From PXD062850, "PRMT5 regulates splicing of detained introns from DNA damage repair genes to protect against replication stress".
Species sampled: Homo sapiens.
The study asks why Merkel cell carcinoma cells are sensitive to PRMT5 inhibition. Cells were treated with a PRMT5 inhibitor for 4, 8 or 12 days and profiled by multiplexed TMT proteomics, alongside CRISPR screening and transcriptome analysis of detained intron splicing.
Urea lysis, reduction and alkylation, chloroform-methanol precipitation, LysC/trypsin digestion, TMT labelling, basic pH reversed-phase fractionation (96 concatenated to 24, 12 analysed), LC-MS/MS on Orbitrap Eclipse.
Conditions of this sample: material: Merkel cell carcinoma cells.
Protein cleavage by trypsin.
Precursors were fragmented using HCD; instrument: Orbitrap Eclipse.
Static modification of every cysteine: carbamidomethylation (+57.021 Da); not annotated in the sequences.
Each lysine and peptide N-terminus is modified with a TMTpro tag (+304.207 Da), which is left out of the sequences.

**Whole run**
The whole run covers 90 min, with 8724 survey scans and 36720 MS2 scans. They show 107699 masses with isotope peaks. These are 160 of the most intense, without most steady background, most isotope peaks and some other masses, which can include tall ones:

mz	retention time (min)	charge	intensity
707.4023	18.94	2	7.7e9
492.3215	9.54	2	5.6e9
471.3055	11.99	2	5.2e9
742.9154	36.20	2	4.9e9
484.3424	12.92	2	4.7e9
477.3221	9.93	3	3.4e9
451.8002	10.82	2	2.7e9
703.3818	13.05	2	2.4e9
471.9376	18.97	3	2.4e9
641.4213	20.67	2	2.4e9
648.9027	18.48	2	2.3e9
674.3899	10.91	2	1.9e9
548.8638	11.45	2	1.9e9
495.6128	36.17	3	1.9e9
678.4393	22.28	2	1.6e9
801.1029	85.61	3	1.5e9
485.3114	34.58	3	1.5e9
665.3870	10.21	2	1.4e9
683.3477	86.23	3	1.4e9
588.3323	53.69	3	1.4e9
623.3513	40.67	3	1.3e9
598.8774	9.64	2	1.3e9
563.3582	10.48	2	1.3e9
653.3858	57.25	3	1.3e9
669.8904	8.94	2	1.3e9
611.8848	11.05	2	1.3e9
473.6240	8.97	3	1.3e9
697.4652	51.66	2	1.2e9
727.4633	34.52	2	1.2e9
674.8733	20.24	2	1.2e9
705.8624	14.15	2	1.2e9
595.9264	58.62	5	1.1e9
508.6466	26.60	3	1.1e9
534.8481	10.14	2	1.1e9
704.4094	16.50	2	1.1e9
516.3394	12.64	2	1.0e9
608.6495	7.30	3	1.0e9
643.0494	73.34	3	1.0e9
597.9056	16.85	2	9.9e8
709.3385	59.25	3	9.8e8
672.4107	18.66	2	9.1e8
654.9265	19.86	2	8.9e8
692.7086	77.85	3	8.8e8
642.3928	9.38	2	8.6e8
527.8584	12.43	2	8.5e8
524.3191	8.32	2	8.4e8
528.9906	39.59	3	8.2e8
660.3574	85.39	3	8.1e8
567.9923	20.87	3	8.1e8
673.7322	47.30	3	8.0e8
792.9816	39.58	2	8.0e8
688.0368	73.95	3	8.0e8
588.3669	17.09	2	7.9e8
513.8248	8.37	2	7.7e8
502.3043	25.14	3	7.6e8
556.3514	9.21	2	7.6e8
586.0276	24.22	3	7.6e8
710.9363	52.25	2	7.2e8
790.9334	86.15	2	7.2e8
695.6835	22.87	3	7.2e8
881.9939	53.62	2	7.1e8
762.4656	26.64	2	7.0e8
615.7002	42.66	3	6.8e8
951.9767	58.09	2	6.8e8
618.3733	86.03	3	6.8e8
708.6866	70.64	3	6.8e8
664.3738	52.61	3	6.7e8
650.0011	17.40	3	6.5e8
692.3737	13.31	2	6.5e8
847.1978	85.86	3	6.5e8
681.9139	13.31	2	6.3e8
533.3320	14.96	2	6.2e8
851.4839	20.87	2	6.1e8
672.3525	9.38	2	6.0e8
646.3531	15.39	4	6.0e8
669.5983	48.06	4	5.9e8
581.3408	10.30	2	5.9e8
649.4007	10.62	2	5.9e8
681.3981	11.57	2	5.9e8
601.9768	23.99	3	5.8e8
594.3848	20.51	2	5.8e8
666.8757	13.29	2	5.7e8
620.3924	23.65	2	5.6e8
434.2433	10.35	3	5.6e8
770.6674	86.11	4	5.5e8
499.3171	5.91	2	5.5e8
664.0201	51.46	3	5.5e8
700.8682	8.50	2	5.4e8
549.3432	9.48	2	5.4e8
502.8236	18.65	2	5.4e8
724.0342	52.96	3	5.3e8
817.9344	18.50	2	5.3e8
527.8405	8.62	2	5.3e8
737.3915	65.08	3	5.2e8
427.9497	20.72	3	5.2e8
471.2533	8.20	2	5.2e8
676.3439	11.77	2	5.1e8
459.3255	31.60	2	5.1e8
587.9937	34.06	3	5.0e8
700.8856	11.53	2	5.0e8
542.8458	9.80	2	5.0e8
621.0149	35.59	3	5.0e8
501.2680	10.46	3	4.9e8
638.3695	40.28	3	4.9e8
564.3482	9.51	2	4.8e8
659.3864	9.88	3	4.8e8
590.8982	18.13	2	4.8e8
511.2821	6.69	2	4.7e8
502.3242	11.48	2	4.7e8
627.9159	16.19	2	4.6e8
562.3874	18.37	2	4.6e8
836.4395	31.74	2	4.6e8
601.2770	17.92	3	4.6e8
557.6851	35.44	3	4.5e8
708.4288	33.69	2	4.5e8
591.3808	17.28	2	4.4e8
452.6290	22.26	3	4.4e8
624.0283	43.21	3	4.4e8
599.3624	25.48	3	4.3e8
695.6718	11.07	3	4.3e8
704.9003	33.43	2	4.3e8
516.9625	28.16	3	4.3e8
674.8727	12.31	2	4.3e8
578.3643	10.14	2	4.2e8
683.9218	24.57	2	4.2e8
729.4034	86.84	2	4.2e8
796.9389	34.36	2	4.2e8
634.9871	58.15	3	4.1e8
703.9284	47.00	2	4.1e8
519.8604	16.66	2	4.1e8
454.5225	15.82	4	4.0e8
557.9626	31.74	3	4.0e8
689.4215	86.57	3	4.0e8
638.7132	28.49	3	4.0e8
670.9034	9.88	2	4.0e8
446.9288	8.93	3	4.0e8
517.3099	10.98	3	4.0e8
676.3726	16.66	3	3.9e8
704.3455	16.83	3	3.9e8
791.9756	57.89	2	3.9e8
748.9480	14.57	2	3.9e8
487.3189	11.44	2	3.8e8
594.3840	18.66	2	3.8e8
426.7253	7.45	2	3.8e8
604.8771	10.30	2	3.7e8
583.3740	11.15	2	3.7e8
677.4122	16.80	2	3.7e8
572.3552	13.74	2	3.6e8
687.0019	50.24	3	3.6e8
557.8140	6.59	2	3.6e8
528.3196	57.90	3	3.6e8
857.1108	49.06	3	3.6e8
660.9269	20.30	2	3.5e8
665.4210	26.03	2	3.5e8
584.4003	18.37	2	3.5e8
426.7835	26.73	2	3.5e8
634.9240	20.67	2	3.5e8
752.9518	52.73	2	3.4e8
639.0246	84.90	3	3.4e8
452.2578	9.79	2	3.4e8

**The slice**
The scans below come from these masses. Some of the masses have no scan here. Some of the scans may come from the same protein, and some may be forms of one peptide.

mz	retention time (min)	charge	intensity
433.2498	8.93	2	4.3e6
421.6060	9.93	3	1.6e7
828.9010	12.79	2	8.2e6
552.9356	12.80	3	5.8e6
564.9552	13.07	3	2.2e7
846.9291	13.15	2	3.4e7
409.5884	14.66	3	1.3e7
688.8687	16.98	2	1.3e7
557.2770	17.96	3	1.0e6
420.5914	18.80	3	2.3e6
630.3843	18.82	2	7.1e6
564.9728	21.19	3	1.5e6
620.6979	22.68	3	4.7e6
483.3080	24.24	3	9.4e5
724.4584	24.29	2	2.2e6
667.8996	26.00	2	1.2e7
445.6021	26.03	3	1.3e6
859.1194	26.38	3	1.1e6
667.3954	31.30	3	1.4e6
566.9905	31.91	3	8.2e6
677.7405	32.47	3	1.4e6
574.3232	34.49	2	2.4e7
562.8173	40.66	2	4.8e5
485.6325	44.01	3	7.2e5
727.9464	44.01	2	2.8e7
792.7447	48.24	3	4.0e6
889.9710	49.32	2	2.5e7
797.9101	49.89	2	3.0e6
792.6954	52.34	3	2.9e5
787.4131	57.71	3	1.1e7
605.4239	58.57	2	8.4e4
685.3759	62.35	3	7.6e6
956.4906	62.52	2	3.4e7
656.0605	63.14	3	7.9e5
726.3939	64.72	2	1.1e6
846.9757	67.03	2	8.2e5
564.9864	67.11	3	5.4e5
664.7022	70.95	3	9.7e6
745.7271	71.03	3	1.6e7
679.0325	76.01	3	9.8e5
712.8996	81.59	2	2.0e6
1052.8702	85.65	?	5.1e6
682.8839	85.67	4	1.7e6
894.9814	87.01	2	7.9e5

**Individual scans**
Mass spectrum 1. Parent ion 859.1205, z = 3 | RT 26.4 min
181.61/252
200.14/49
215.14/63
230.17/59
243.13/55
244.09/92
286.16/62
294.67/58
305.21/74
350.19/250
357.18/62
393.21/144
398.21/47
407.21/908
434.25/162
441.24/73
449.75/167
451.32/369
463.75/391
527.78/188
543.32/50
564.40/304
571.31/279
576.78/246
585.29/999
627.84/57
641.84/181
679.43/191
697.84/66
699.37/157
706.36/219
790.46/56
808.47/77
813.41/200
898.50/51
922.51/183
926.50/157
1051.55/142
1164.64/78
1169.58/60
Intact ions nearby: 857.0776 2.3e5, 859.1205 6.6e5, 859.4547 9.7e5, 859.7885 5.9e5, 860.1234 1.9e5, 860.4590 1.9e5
Ion assignments: y1+ 451.32, y2+ 564.40, y3+ 679.43, y4+ 808.47, y5+ 922.51, y6+ 1051.55, y7+ 1164.64, b1+ 434.25, b2+ 571.31, b2++ 286.16, b3+ 699.37, b3++ 350.19, b4+ 813.41, b4++ 407.21, b5+ 926.50, b5++ 463.75, b6++ 527.78, b7+ 1169.58, b7++ 585.29, b8++ 641.84, b9++ 706.36, y4-H2O+ 790.46, b4-H2O++ 398.21, b7-NH3++ 576.78, b9-NH3++ 697.84, a2+ 543.32, a5+ 898.50, int LE-CO 215.14, int LE 243.13, int QD 244.09, int IQD 357.18, whole tag 305.21
Candidates:
1) EHQNIQDLEIENEDLK	very strong, 99%

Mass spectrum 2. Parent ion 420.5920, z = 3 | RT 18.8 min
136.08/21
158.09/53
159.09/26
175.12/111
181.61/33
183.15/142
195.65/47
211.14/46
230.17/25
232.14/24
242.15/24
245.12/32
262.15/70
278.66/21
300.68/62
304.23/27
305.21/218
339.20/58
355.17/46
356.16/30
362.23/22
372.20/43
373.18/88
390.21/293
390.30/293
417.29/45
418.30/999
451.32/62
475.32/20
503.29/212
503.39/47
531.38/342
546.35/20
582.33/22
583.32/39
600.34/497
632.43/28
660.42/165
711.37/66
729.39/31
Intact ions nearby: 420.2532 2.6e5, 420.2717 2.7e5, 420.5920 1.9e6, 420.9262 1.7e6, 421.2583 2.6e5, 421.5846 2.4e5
Ion assignments: y1+ 175.12, y2+ 262.15, y3+ 390.21, y4+ 503.29, y5+ 600.34, y5++ 300.68, y6+ 729.39, b1+ 418.30, b2+ 531.38, b3+ 660.42, y1-NH3+ 158.09, y2-NH3+ 245.12, y3-H2O+ 372.20, y3-NH3+ 373.18, y5-H2O+ 582.33, y5-NH3+ 583.32, y6-H2O+ 711.37, a1+ 390.30, a2+ 503.39, a3+ 632.43, int PI-CO 183.15, int PI 211.14, int IQ 242.15, int PIQ 339.20, whole tag 305.21
Candidates:
1) IIEPIQSR	very strong, 99%

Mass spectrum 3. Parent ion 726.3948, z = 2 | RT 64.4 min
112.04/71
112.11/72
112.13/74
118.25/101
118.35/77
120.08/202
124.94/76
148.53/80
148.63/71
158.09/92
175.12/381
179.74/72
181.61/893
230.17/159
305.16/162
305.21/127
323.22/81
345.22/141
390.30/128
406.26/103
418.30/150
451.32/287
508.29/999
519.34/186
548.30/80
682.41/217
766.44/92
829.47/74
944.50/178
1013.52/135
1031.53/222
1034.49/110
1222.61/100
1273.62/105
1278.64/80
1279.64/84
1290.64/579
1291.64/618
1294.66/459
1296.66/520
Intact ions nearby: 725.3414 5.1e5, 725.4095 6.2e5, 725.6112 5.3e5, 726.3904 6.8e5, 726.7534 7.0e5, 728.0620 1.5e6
Ion assignments: y1+ 175.12, y4+ 508.29, y8+ 1034.49, b1+ 418.30, b2+ 519.34, b3+ 682.41, b4+ 829.47, b5+ 944.50, b6+ 1031.53, y1-NH3+ 158.09, y2-NH3+ 305.16, b6-H2O+ 1013.52, a1+ 390.30, imm F 120.08, whole tag 305.21
Candidates:
1) LTYFDSVFR	very strong, 99%

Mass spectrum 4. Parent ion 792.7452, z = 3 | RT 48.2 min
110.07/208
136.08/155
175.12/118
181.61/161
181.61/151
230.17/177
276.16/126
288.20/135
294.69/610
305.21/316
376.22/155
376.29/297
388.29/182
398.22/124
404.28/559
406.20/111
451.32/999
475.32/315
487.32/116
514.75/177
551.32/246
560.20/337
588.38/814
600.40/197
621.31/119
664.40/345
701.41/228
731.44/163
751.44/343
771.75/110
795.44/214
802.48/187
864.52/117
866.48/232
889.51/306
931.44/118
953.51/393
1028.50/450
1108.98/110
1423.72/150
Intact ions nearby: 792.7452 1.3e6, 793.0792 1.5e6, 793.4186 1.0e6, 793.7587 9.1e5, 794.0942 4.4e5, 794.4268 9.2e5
Ion assignments: y1+ 451.32, y2+ 588.38, y2++ 294.69, y3+ 751.44, y3++ 376.22, y4+ 864.52, y9+ 1423.72, b1+ 404.28, b2+ 551.32, b3+ 664.40, b4+ 795.44, b5+ 866.48, b6+ 953.51, b2-CH4SO+ 487.32, b3-CH4SO+ 600.40, b4-CH4SO+ 731.44, b5-CH4SO+ 802.48, b6-CH4SO+ 889.51, a1+ 376.29, int PSMED 560.20, imm H 110.07, imm Y 136.08, whole tag 305.21
Candidates:
1) VM[Oxidation]LMASPSMEDLYHK	very strong, 99%

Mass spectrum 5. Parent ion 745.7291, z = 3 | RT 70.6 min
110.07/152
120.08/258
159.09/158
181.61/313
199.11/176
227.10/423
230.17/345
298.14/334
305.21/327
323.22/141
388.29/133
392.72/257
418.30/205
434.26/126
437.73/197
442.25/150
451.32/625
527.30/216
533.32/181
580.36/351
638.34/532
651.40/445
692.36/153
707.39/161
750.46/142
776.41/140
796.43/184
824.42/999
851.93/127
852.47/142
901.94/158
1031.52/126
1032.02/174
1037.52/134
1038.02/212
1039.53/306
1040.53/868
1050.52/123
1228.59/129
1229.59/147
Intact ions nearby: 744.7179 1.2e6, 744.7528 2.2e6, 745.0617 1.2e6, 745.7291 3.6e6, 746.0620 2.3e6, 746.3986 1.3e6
Ion assignments: y1+ 451.32, y2+ 580.36, y3+ 651.40, y4+ 750.46, b1+ 434.26, b3+ 638.34, b4+ 824.42, b6+ 1050.52, a4+ 796.43, int PEA 298.14, imm F 120.08, imm W 159.09, whole tag 305.21
Candidates:
1) EGFWPEAFSEVAEK with an M+1 precursor	strong, 90%

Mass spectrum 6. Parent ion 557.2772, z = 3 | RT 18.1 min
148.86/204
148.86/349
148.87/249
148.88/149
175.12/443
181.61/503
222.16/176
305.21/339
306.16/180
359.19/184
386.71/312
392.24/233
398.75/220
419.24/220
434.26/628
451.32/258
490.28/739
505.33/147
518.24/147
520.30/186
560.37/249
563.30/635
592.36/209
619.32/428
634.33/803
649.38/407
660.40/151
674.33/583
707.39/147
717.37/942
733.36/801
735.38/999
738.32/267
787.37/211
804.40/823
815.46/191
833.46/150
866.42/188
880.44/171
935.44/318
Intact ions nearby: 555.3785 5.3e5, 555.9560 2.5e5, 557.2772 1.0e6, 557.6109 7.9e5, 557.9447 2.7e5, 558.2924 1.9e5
Ion assignments: y1+ 175.12, y2+ 306.16, y3+ 419.24, y4+ 490.28, y5+ 619.32, y6+ 733.36, y7+ 804.40, y8+ 935.44, b1+ 434.26, b2+ 563.30, b3+ 634.33, b4+ 735.38, b5+ 866.42, y7-NH3+ 787.37, b4-H2O+ 717.37, a4+ 707.39, whole tag 305.21
Candidates:
1) EEATMANEALMR	very strong, 99%

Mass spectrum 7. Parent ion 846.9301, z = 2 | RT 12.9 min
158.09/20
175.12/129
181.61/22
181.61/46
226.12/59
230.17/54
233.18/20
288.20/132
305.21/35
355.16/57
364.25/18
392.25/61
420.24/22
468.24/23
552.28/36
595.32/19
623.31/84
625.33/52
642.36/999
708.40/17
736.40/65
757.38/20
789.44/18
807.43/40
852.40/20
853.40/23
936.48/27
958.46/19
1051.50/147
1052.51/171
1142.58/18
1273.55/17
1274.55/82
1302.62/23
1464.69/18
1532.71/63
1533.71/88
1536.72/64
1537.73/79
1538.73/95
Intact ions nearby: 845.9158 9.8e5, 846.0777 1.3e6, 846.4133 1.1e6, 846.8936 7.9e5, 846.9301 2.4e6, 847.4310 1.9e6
Ion assignments: y1+ 175.12, y2+ 288.20, y5+ 642.36, y6+ 757.38, b1+ 392.25, b2+ 552.28, b3+ 623.31, b4+ 736.40, b5+ 807.43, b6+ 936.48, b7+ 1051.50, y1-NH3+ 158.09, y5-NH3+ 625.33, a1+ 364.25, a3+ 595.32, a4+ 708.40, int PQ 226.12, int PQE 355.16, int PQEL 468.24, whole tag 305.21, b7+ isotope 1052.51
Candidates:
1) SCALAEDPQELR	very strong, 99%

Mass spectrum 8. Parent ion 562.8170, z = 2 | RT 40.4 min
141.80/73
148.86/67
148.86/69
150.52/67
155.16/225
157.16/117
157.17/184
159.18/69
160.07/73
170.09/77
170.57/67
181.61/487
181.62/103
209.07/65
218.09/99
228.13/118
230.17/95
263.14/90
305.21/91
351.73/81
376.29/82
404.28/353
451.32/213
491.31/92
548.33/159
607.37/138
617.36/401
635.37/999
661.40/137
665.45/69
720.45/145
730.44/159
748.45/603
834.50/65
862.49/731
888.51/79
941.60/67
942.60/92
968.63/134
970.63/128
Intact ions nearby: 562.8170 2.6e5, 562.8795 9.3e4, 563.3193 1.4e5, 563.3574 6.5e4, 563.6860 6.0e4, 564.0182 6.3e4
Ion assignments: y2+ 263.14, b1+ 404.28, b2+ 491.31, b3+ 548.33, b4+ 635.37, b5+ 748.45, b6+ 862.49, b4-H2O+ 617.36, b5-H2O+ 730.44, a1+ 376.29, a4+ 607.37, a5+ 720.45, a6+ 834.50, int IN 228.13, whole tag 305.21
Candidates:
1) VSGSINML	very strong, 99%

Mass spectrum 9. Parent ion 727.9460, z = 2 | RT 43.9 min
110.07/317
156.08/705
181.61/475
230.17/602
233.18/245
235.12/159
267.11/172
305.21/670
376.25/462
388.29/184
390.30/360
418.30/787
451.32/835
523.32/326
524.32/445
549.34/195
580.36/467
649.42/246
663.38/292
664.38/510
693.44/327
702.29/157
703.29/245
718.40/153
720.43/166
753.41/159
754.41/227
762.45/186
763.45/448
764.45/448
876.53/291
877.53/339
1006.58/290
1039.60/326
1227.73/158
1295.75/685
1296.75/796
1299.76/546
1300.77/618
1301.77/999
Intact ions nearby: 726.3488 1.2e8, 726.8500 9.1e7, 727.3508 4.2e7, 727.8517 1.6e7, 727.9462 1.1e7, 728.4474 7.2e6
Ion assignments: y1+ 451.32, y2+ 580.36, y3+ 693.44, b1+ 418.30, b2+ 549.34, b3+ 663.38, b4+ 762.45, a1+ 390.30, whole tag 305.21
Candidates:
1) LMNVIEK	very strong, 99%

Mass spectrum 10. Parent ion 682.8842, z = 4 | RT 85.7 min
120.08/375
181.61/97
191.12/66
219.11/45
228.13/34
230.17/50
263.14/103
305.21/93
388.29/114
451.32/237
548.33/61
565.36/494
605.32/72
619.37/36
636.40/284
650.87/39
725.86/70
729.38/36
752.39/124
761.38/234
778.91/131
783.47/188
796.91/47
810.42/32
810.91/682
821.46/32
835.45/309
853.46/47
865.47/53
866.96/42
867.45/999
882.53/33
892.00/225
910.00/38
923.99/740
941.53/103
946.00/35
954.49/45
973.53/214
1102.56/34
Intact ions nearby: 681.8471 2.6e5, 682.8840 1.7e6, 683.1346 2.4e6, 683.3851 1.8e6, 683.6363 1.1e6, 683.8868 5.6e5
Ion assignments: y1+ 451.32, y2+ 565.36, y3+ 636.40, y4+ 783.47, y5+ 882.53, b9++ 725.86, b10++ 761.38, b11++ 810.91, b12++ 867.45, b13++ 923.99, b14++ 973.53, y2-NH3+ 548.33, y3-NH3+ 619.37, int FA-CO 191.12, int FA 219.11, imm F 120.08, whole tag 305.21
Candidates:
1) M[Oxidation]LQEDELRDAVLLVFANK	very strong, 99%

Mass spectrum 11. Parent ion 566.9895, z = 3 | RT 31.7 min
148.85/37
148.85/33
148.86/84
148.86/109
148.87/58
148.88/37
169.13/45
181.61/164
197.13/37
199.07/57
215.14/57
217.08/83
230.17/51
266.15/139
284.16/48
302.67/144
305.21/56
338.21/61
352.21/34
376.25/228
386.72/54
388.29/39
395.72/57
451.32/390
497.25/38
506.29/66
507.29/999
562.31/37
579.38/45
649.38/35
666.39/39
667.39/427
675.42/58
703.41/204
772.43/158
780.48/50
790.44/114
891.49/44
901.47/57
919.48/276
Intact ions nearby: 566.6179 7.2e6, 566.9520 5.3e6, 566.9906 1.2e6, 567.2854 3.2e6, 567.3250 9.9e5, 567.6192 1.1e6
Ion assignments: y1+ 451.32, y3+ 667.39, y4+ 780.48, b1+ 376.25, b2+ 507.29, b4+ 703.41, b5+ 790.44, b6+ 919.48, y3-H2O+ 649.38, b5-H2O+ 772.43, b6-H2O+ 901.47, a4+ 675.42, a6+ 891.49, int PV-CO 169.13, int PV 197.13, int SE-H2O 199.07, int LT 215.14, int SE 217.08, int PVS-H2O 266.15, int PVS 284.16, whole tag 305.21
Candidates:
1) AMPVSELTDK	very strong, 99%

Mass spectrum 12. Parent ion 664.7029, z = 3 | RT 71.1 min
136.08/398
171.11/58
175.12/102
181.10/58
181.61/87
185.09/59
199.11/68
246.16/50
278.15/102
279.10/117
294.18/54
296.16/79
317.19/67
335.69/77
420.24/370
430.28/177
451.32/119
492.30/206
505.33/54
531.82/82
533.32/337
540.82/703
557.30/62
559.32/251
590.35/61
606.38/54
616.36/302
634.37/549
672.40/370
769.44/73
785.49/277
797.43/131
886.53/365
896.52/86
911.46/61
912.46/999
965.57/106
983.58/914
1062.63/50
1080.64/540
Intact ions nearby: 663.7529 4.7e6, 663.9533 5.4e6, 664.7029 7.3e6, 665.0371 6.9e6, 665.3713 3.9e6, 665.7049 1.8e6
Ion assignments: y1+ 175.12, y2+ 246.16, y3+ 317.19, y4+ 430.28, y5+ 559.32, y6+ 672.40, y7+ 785.49, y8+ 886.53, y9+ 983.58, y9++ 492.30, y10+ 1080.64, y10++ 540.82, b1+ 420.24, b2+ 533.32, b3+ 634.37, b4+ 797.43, b5+ 912.46, y9-H2O+ 965.57, y10-H2O+ 1062.63, y10-H2O++ 531.82, b3-H2O+ 616.36, a2+ 505.33, a3+ 606.38, a4+ 769.44, int PT-CO 171.11, int PT-H2O 181.10, int PT 199.11, int PPT-H2O 278.15, int YD 279.10, int PPT 296.16, imm Y 136.08
Candidates:
1) DLTYDPPTLLELAAR	very strong, 99%

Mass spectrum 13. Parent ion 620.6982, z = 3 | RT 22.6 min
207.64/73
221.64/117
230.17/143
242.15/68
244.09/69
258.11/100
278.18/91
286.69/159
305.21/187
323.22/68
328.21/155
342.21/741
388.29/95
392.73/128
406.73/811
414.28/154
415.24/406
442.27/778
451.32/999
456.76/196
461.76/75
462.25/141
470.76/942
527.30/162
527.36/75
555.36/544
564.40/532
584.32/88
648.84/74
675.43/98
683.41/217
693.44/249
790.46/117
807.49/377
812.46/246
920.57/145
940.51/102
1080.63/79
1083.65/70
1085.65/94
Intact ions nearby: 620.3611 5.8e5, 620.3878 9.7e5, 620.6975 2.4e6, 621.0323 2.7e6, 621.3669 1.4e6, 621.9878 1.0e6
Ion assignments: y1+ 451.32, y2+ 564.40, y3+ 693.44, y4+ 807.49, y5+ 920.57, b1+ 442.27, b1++ 221.64, b2+ 555.36, b2++ 278.18, b3+ 683.41, b3++ 342.21, b4+ 812.46, b4++ 406.73, b5+ 940.51, b5++ 470.76, b6++ 527.30, b7++ 584.32, b8++ 648.84, y3-H2O+ 675.43, y4-NH3+ 790.46, b5-H2O++ 461.76, b5-NH3++ 462.25, a1+ 414.28, a2+ 527.36, int LQ 242.15, int NE 244.09, int QE 258.11, whole tag 305.21
Candidates:
1) HLQEQLNELK	very strong, 99%

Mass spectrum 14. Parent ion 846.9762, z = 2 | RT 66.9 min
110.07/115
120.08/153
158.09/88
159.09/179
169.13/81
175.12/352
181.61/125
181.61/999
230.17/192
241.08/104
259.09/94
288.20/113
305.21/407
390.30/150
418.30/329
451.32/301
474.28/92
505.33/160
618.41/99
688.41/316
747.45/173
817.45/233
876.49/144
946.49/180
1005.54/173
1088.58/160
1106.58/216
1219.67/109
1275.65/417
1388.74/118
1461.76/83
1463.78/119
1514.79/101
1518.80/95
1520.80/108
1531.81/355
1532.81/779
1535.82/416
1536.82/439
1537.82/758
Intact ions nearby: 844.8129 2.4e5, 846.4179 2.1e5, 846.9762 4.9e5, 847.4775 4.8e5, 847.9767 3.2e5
Ion assignments: y1+ 175.12, y2+ 288.20, y3+ 474.28, y5+ 688.41, y6+ 817.45, y7+ 946.49, y10+ 1275.65, b1+ 418.30, b2+ 505.33, b3+ 618.41, b4+ 747.45, b5+ 876.49, b6+ 1005.54, b7+ 1106.58, b8+ 1219.67, y1-NH3+ 158.09, b7-H2O+ 1088.58, a1+ 390.30, imm W 159.09, whole tag 305.21
Candidates:
1) LSLEEETLWLR	very strong, 99%

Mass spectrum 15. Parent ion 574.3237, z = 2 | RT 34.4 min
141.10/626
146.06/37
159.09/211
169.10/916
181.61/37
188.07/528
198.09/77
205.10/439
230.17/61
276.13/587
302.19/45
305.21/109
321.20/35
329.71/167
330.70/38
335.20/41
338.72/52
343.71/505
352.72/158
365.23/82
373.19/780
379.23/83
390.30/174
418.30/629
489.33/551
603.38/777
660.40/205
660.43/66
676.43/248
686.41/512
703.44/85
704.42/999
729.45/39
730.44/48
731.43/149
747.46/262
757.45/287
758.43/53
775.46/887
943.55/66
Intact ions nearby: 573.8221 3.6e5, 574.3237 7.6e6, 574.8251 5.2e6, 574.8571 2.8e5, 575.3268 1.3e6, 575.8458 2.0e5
Ion assignments: y1+ 205.10, y2+ 276.13, y3+ 373.19, b1+ 418.30, b2+ 489.33, b3+ 603.38, b4+ 704.42, b5+ 775.46, b7+ 943.55, b4-H2O+ 686.41, b5-H2O+ 757.45, b5-NH3+ 758.43, a1+ 390.30, a4+ 676.43, a5+ 747.46, int AP-CO 141.10, int AP 169.10, imm W 159.09, whole tag 305.21
Candidates:
1) LANTAPAW	very strong, 99%

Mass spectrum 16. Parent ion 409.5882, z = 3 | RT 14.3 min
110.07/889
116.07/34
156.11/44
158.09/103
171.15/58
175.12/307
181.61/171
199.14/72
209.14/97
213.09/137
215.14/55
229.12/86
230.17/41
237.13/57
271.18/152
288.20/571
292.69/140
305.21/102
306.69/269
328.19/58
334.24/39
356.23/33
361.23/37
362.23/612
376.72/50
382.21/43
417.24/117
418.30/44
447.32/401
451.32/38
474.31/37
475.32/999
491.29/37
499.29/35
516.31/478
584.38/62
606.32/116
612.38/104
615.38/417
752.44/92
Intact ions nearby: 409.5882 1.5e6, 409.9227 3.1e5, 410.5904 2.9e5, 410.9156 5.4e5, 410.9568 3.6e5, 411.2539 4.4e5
Ion assignments: y1+ 175.12, y2+ 288.20, y3+ 417.24, y4+ 516.31, y5+ 615.38, y6+ 752.44, y6++ 376.72, b1+ 362.23, b2+ 475.32, b3+ 612.38, b3++ 306.69, b4++ 356.23, y1-NH3+ 158.09, y2-NH3+ 271.18, y4-NH3+ 499.29, a1+ 334.24, a2+ 447.32, a3+ 584.38, int VV-CO 171.15, int VV 199.14, int HV-CO 209.14, int VE 229.12, int HV 237.13, int VVE 328.19, imm H 110.07, whole tag 305.21
Candidates:
1) GLHVVEIR	very strong, 99%

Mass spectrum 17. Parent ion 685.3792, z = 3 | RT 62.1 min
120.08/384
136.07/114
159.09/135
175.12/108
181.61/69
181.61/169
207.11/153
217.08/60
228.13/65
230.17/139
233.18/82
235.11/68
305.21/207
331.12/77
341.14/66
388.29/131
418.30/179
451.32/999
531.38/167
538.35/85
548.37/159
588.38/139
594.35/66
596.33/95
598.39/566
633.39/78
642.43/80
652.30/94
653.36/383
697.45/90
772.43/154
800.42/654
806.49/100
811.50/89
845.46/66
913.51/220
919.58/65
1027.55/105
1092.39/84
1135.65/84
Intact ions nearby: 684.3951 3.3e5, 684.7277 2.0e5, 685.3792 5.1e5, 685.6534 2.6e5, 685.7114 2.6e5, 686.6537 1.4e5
Ion assignments: y1+ 451.32, y2+ 598.39, y3+ 697.45, y4+ 811.50, b3+ 596.33, b4+ 653.36, b5+ 800.42, b6+ 913.51, b7+ 1027.55, a5+ 772.43, int SE 217.08, int IN 228.13, int NSE 331.12, imm F 120.08, whole tag 305.21
Candidates:
1) SGFGFINSENVFK	very strong, 99%

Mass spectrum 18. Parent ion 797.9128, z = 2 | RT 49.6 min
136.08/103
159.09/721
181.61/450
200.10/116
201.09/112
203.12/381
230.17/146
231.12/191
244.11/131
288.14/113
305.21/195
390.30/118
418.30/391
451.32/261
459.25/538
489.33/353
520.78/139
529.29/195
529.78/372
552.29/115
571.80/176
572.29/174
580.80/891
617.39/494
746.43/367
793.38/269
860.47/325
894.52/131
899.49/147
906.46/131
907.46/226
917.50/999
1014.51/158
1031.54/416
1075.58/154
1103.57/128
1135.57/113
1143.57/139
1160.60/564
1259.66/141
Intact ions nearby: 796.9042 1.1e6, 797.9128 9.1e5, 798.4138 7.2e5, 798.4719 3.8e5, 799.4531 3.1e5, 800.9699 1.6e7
Ion assignments: b1+ 418.30, b2+ 489.33, b3+ 617.39, b4+ 746.43, b5+ 860.47, b6+ 917.50, b7+ 1103.57, b8+ 1160.60, b9+ 1259.66, b6-H2O+ 899.49, b8-NH3+ 1143.57, a1+ 390.30, a7+ 1075.58, int AQ 200.10, int VM-CO 203.12, int VM 231.12, int GW 244.11, int GVM 288.14, imm W 159.09, whole tag 305.21
Candidates:
1) LAQENGWGVMVS	very strong, 99%

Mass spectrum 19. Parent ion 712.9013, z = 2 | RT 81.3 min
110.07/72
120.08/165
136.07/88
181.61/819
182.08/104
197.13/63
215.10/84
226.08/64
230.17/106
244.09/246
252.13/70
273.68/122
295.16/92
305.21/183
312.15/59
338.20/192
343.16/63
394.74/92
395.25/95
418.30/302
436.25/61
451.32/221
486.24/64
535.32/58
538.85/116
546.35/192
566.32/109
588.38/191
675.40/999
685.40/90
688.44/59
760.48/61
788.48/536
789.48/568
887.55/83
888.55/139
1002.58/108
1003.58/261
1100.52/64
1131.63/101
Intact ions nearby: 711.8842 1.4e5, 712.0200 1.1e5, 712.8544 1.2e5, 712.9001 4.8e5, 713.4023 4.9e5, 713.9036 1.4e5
Ion assignments: y1+ 182.08, y2+ 295.16, b1+ 418.30, b2+ 546.35, b3+ 675.40, b4+ 788.48, b5+ 887.55, b6+ 1002.58, a4+ 760.48, int VDQ 343.16, imm Y 136.07, whole tag 305.21
Candidates:
1) LQELVDQLY	very strong, 99%

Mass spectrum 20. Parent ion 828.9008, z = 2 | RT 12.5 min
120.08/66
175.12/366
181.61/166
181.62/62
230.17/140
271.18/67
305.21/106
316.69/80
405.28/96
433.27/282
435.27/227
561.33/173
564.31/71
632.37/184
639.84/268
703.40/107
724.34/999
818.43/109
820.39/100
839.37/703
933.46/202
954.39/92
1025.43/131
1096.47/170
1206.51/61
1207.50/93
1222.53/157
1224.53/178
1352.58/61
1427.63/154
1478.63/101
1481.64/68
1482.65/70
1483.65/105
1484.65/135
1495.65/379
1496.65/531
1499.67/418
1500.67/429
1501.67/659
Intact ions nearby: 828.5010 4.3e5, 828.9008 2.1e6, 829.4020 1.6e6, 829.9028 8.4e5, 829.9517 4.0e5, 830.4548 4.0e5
Ion assignments: y1+ 175.12, y3+ 435.27, y4+ 564.31, y5+ 724.34, y6+ 839.37, y7+ 954.39, y8+ 1025.43, y9+ 1096.47, y10+ 1224.53, b1+ 433.27, b2+ 561.33, b3+ 632.37, b4+ 703.40, b5+ 818.43, b6+ 933.46, b8+ 1222.53, y2-NH3+ 271.18, y10-H2O+ 1206.51, y10-NH3+ 1207.50, b9-NH3+ 1352.58, a1+ 405.28, prec-NH3++ 820.39, imm F 120.08, whole tag 305.21
Candidates:
1) QQAADDCEFLR	very strong, 99%

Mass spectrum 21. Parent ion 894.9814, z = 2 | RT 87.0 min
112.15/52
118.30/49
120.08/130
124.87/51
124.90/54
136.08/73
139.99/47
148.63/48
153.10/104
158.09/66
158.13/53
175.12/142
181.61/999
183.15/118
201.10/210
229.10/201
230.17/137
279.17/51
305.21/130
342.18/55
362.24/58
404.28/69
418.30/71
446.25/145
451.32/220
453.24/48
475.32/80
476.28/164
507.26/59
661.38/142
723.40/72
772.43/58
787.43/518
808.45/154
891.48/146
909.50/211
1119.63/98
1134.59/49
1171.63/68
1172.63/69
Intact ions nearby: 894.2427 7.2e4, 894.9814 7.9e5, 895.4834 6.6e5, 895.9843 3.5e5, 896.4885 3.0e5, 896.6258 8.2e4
Ion assignments: y2+ 279.17, y4+ 507.26, b1+ 362.24, b2+ 475.32, b4+ 661.38, b5+ 808.45, b6+ 909.50, b8+ 1119.63, b6-H2O+ 891.48, int PML 342.18, imm F 120.08, imm Y 136.08, whole tag 305.21
Candidates:
1) GLGEFTPLYPMLF	very strong, 99%

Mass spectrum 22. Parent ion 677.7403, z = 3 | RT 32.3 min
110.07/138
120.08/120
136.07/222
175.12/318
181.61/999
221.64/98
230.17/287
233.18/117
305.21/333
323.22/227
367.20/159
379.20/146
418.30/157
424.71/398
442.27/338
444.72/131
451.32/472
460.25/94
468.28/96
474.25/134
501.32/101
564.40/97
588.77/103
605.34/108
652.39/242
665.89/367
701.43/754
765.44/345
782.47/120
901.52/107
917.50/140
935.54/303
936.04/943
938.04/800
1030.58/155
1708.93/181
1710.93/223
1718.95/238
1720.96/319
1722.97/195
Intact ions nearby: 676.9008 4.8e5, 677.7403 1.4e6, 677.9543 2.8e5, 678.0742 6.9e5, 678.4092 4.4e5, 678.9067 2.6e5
Ion assignments: y1+ 175.12, y6+ 701.43, y8+ 917.50, y9+ 1030.58, y11++ 782.47, b1+ 468.28, b3++ 501.32, b6++ 665.89, b8++ 765.44, imm Y 136.07, whole tag 305.21
Candidates:
1) YTKLTDAQILTR	very strong, 99%

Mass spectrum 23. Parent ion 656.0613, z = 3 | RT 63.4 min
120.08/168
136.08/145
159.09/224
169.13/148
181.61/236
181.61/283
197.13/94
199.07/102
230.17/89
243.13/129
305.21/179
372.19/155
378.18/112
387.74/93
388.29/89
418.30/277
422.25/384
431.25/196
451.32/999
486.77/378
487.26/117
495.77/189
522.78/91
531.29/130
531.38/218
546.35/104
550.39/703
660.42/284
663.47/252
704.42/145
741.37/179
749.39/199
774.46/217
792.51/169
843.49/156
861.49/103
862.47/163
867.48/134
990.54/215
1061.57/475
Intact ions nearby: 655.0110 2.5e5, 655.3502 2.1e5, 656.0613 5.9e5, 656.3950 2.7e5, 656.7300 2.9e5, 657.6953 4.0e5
Ion assignments: y1+ 451.32, y2+ 550.39, y3+ 663.47, y4+ 792.51, b1+ 418.30, b2+ 531.38, b3+ 660.42, b4+ 774.46, b5+ 861.49, b6+ 990.54, b7+ 1061.57, b5-H2O+ 843.49, int LE 243.13, whole tag 305.21
Candidates:
1) ILENSEALELVK	very strong, 99%

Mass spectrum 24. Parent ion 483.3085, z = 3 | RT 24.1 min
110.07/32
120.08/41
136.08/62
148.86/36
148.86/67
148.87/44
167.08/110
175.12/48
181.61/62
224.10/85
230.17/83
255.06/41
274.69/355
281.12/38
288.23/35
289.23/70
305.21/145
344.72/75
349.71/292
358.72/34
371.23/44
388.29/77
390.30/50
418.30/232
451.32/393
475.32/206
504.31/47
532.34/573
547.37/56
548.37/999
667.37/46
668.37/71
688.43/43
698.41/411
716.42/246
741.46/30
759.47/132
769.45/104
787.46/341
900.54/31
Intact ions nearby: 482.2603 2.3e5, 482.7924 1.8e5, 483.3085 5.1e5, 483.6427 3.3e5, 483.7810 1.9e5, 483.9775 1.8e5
Ion assignments: y1+ 451.32, y2+ 548.37, y2++ 274.69, b1+ 418.30, b2+ 475.32, b3+ 532.34, b5+ 716.42, b6+ 787.46, b7+ 900.54, b5-H2O+ 698.41, b6-H2O+ 769.45, a1+ 390.30, a5+ 688.43, a6+ 759.47, whole tag 305.21
Candidates:
1) LGGPSALPK	very strong, 99%

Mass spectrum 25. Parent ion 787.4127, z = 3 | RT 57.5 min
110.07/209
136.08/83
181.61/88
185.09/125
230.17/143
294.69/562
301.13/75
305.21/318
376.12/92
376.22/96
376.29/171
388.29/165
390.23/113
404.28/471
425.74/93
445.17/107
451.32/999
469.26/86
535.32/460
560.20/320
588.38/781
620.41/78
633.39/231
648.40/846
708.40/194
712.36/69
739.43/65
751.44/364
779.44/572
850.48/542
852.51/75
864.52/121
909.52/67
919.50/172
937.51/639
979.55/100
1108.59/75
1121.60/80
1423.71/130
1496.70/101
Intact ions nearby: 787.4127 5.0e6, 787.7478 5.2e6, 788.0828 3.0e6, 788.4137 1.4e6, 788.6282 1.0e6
Relative to scan 4, this peptide measures about 16.00 Da lighter. Shared peaks include scan 4's b1+, y1+, y2+, y2++, y3+, y3++, y4+ and y9+. Shifted by that mass: scan 4's b2+ to 535.32, b3+ to 648.40, b4+ to 779.44, b5+ to 850.48, b6+ to 937.51.
Ion assignments: y1+ 451.32, y2+ 588.38, y2++ 294.69, y3+ 751.44, y3++ 376.22, y4+ 864.52, y5+ 979.55, y6+ 1108.59, y9+ 1423.71, y9++ 712.36, b1+ 404.28, b2+ 535.32, b3+ 648.40, b4+ 779.44, b5+ 850.48, b6+ 937.51, b8+ 1121.60, b11+ 1496.70, b6-H2O+ 919.50, a1+ 376.29, a3+ 620.41, a6+ 909.52, int SP 185.09, int YH 301.13, int MED 376.12, int PSME 445.17, int PSMED 560.20, imm H 110.07, imm Y 136.08, whole tag 305.21
Candidates:
1) VMLMASPSMEDLYHK	very strong, 99%

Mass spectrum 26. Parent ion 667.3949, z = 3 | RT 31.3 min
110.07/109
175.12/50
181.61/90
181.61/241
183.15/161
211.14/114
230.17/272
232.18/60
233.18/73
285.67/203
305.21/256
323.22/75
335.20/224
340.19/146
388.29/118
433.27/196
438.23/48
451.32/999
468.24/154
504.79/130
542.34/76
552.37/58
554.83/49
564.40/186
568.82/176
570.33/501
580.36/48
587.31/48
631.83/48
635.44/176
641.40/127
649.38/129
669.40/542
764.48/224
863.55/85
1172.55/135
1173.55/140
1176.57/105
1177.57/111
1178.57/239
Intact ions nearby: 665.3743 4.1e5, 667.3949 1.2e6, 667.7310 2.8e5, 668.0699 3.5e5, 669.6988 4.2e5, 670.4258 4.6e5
Ion assignments: y1+ 451.32, y2+ 564.40, y3+ 635.44, y4+ 764.48, y5+ 863.55, b1+ 433.27, b2+ 570.33, b2++ 285.67, b3+ 669.40, b3++ 335.20, b6++ 504.79, b7++ 568.82, a2+ 542.34, a3+ 641.40, int PL-CO 183.15, int PL 211.14, int PLE 340.19, int PLEQ 468.24, imm H 110.07, whole tag 305.21
Candidates:
1) QHVPLEQVEALK with an M+1 precursor	strong, 85%

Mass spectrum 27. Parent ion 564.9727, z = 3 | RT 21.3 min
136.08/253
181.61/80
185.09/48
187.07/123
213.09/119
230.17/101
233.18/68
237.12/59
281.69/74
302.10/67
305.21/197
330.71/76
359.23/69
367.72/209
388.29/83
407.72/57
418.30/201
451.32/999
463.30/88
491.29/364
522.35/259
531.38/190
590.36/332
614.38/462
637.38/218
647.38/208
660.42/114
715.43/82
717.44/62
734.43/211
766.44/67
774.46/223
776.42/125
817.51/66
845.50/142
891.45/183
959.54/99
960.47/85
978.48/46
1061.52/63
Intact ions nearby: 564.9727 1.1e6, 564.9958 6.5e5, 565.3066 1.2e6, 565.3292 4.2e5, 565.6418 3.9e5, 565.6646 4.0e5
Ion assignments: y1+ 451.32, y2+ 614.38, y3+ 715.43, b1+ 491.29, b2+ 590.36, b3+ 647.38, b4+ 776.42, b5+ 891.45, b6+ 978.48, b6-H2O+ 960.47, b7-H2O+ 1061.52, a1+ 463.30, int GE 187.07, int GED 302.10, imm Y 136.08, whole tag 305.21
Candidates:
1) WVGEDSTYK	very strong, 99%

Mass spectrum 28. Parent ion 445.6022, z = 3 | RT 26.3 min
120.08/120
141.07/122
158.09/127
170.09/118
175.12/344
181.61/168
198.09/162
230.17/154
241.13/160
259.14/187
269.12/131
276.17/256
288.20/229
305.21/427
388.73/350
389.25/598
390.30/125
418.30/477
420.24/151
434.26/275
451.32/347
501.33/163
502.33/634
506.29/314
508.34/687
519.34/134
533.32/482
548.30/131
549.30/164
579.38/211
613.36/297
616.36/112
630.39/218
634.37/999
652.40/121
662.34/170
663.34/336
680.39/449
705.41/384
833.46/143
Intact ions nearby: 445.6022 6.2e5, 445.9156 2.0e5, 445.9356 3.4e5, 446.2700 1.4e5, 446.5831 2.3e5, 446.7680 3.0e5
Ion assignments: y1+ 175.12, y2+ 276.17, y3+ 389.25, y4+ 502.33, y5+ 630.39, b1+ 418.30, b2+ 519.34, b3+ 634.37, b4+ 705.41, b5+ 833.46, y1-NH3+ 158.09, y2-NH3+ 259.14, y5-NH3+ 613.36, b2-H2O+ 501.33, b3-H2O+ 616.36, a1+ 390.30, whole tag 305.21
Candidates:
1) LTDAQILTR	very strong, 99%

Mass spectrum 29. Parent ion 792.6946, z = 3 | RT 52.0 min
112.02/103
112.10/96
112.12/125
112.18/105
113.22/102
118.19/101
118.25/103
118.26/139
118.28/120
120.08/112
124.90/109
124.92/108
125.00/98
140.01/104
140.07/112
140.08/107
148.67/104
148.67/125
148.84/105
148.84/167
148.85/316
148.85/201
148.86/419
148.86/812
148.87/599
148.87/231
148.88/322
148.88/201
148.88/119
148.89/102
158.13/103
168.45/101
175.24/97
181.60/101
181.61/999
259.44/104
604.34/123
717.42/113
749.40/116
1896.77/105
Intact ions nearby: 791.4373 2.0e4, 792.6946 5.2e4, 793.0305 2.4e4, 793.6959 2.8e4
Ion assignments: -
Candidates: no reliable match

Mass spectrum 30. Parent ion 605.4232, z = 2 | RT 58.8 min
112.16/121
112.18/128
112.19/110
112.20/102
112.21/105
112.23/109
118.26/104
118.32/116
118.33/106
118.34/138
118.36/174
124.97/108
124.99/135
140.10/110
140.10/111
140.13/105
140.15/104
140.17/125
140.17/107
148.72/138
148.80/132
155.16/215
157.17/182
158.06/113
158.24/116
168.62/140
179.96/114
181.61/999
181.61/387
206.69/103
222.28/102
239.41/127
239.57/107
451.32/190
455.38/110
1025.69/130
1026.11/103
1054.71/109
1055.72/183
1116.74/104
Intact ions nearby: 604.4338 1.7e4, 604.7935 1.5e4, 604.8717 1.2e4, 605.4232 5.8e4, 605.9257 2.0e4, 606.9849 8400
Ion assignments: -
Candidates: not identified

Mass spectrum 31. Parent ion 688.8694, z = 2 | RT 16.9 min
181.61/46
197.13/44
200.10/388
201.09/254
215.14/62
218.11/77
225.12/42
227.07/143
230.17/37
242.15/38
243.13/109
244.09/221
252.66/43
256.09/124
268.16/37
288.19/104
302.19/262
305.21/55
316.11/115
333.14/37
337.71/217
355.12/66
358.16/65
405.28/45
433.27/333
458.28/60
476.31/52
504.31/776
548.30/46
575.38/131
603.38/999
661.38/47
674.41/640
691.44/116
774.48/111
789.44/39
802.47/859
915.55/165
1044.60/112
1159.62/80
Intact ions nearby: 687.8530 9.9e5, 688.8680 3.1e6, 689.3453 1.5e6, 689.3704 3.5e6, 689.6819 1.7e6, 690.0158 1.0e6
Ion assignments: y2+ 218.11, y3+ 333.14, b1+ 433.27, b2+ 504.31, b3+ 603.38, b4+ 674.41, b5+ 802.47, b6+ 915.55, b7+ 1044.60, b8+ 1159.62, y2-H2O+ 200.10, y2-NH3+ 201.09, y3-NH3+ 316.11, a1+ 405.28, a2+ 476.31, a3+ 575.38, a5+ 774.48, int LE-CO 215.14, int LE-H2O 225.12, int QL 242.15, int LE 243.13, int DQ 244.09, int LED 358.16, whole tag 305.21
Candidates:
1) QAVAQLEDQA	very strong, 99%

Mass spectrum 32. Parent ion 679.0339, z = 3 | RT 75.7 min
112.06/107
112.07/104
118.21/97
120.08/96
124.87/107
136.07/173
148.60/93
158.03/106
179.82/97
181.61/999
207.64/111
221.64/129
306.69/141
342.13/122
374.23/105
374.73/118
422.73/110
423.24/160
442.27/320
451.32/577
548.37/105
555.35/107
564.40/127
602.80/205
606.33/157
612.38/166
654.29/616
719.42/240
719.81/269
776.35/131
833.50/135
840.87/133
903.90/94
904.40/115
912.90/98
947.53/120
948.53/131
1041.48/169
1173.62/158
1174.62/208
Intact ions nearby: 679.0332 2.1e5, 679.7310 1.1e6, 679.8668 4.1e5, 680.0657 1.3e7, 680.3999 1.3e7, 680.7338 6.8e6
Ion assignments: y5+ 606.33, y6+ 719.42, y8+ 947.53, y10+ 1173.62, b1+ 442.27, b1++ 221.64, b2+ 555.35, b3+ 612.38, b3++ 306.69, b5-H2O++ 422.73, int PED 342.13, imm F 120.08, imm Y 136.07, y8+ isotope 948.53, y10+ isotope 1174.62
Candidates:
1) HLGYSPEDIIGNIFR	very strong, 99%

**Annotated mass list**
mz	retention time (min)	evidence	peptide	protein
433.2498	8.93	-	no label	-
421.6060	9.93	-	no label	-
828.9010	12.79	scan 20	QQAADDCEFLR	HIP1
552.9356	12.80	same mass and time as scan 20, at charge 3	QQAADDCEFLR	HIP1
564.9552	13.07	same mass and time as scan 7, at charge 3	SCALAEDPQELR	CCAR1
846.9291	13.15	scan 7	SCALAEDPQELR	CCAR1
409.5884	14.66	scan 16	GLHVVEIR	MRPS5
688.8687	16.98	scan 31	QAVAQLEDQA	SCLY
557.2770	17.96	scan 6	EEATMANEALMR	NF2
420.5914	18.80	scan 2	IIEPIQSR	RFC2
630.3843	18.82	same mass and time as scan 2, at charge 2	IIEPIQSR	RFC2
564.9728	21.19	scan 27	WVGEDSTYK	RPL15
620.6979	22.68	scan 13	HLQEQLNELK	NF2
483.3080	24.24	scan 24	LGGPSALPK	LRRC58
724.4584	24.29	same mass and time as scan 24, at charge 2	LGGPSALPK	LRRC58
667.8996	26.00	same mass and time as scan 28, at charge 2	LTDAQILTR	RFC2
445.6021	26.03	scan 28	LTDAQILTR	RFC2
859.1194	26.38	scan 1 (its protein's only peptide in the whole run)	EHQNIQDLEIENEDLK	UACA (rests on one peptide)
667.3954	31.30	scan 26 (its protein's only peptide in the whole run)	QHVPLEQVEALK with an M+1 precursor	UACA (rests on one peptide)
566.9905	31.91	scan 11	AMPVSELTDK	ARF5
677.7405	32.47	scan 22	YTKLTDAQILTR	RFC2
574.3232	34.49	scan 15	LANTAPAW	SMARCB1
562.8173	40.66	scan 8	VSGSINML	MRPS5
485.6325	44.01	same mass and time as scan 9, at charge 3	LMNVIEK	RFC2
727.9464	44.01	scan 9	LMNVIEK	RFC2
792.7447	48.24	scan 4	VM[Oxidation]LMASPSMEDLYHK	CCAR1
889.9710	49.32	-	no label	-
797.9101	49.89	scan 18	LAQENGWGVMVS	ENO2
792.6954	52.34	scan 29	no label	-
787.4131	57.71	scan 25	VMLMASPSMEDLYHK	CCAR1
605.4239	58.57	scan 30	no label	-
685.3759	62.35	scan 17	SGFGFINSENVFK	RFC2
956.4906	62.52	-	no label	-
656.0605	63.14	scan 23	ILENSEALELVK	ENO2
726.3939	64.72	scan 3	LTYFDSVFR	NAA25
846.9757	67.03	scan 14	LSLEEETLWLR	NAA25
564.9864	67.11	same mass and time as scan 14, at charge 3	LSLEEETLWLR	NAA25
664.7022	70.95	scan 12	DLTYDPPTLLELAAR	LRRC58
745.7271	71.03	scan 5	EGFWPEAFSEVAEK with an M+1 precursor	EIF1AD
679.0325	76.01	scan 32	HLGYSPEDIIGNIFR	RFC2
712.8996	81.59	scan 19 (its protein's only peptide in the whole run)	LQELVDQLY	TTC5 (rests on one peptide)
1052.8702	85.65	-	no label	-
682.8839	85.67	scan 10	M[Oxidation]LQEDELRDAVLLVFANK	ARF5
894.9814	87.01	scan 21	GLGEFTPLYPMLF	SCLY

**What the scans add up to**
- Scans 1 and 26: 2 peptides of Uveal autoantigen with coiled-coil domains and ankyrin repeats (UACA, Q9BZF9). These scans cover residues 292-307 and 1110-1121 of its 1416 residues.
- Scans 2, 9, 17, 22, 28 and 32: 6 peptides of Replication factor C subunit 2 (RFC2, P35250). These scans cover residues 177-184, 190-208, 241-253 and 287-301 of its 354 residues.
- Scans 3 and 14: 2 peptides of N-alpha-acetyltransferase 25, NatB auxiliary subunit (NAA25, Q14CX7). These scans cover residues 267-275 and 678-688 of its 972 residues.
- Scans 4, 7 and 25: 2 peptides of Cell division cycle and apoptosis regulator protein 1 (CCAR1, Q8IX12). These scans cover residues 449-475 of its 1150 residues.
- Scans 6 and 13: 2 peptides of Merlin (NF2, P35240). These scans cover residues 365-376 and 534-543 of its 595 residues.
- Scans 8 and 16: 2 peptides of Small ribosomal subunit protein uS5m (MRPS5, P82675). These scans cover residues 336-343 and 367-374 of its 430 residues.
- Scans 10 and 11: 2 peptides of ADP-ribosylation factor 5 (ARF5, P84085). These scans cover residues 110-127 and 133-142 of its 180 residues.
- Scans 12 and 24: 2 peptides of Leucine-rich repeat-containing protein 58 (LRRC58, Q96CX6). These scans cover residues 103-111 and 254-268 of its 371 residues.
- Scans 18 and 23: 2 peptides of Gamma-enolase (ENO2, P09104). These scans cover residues 217-228 and 359-370 of its 434 residues.
- Scans 21 and 31: 2 peptides of Selenocysteine lyase (SCLY, Q96I15). These scans cover residues 272-284 and 436-445 of its 445 residues.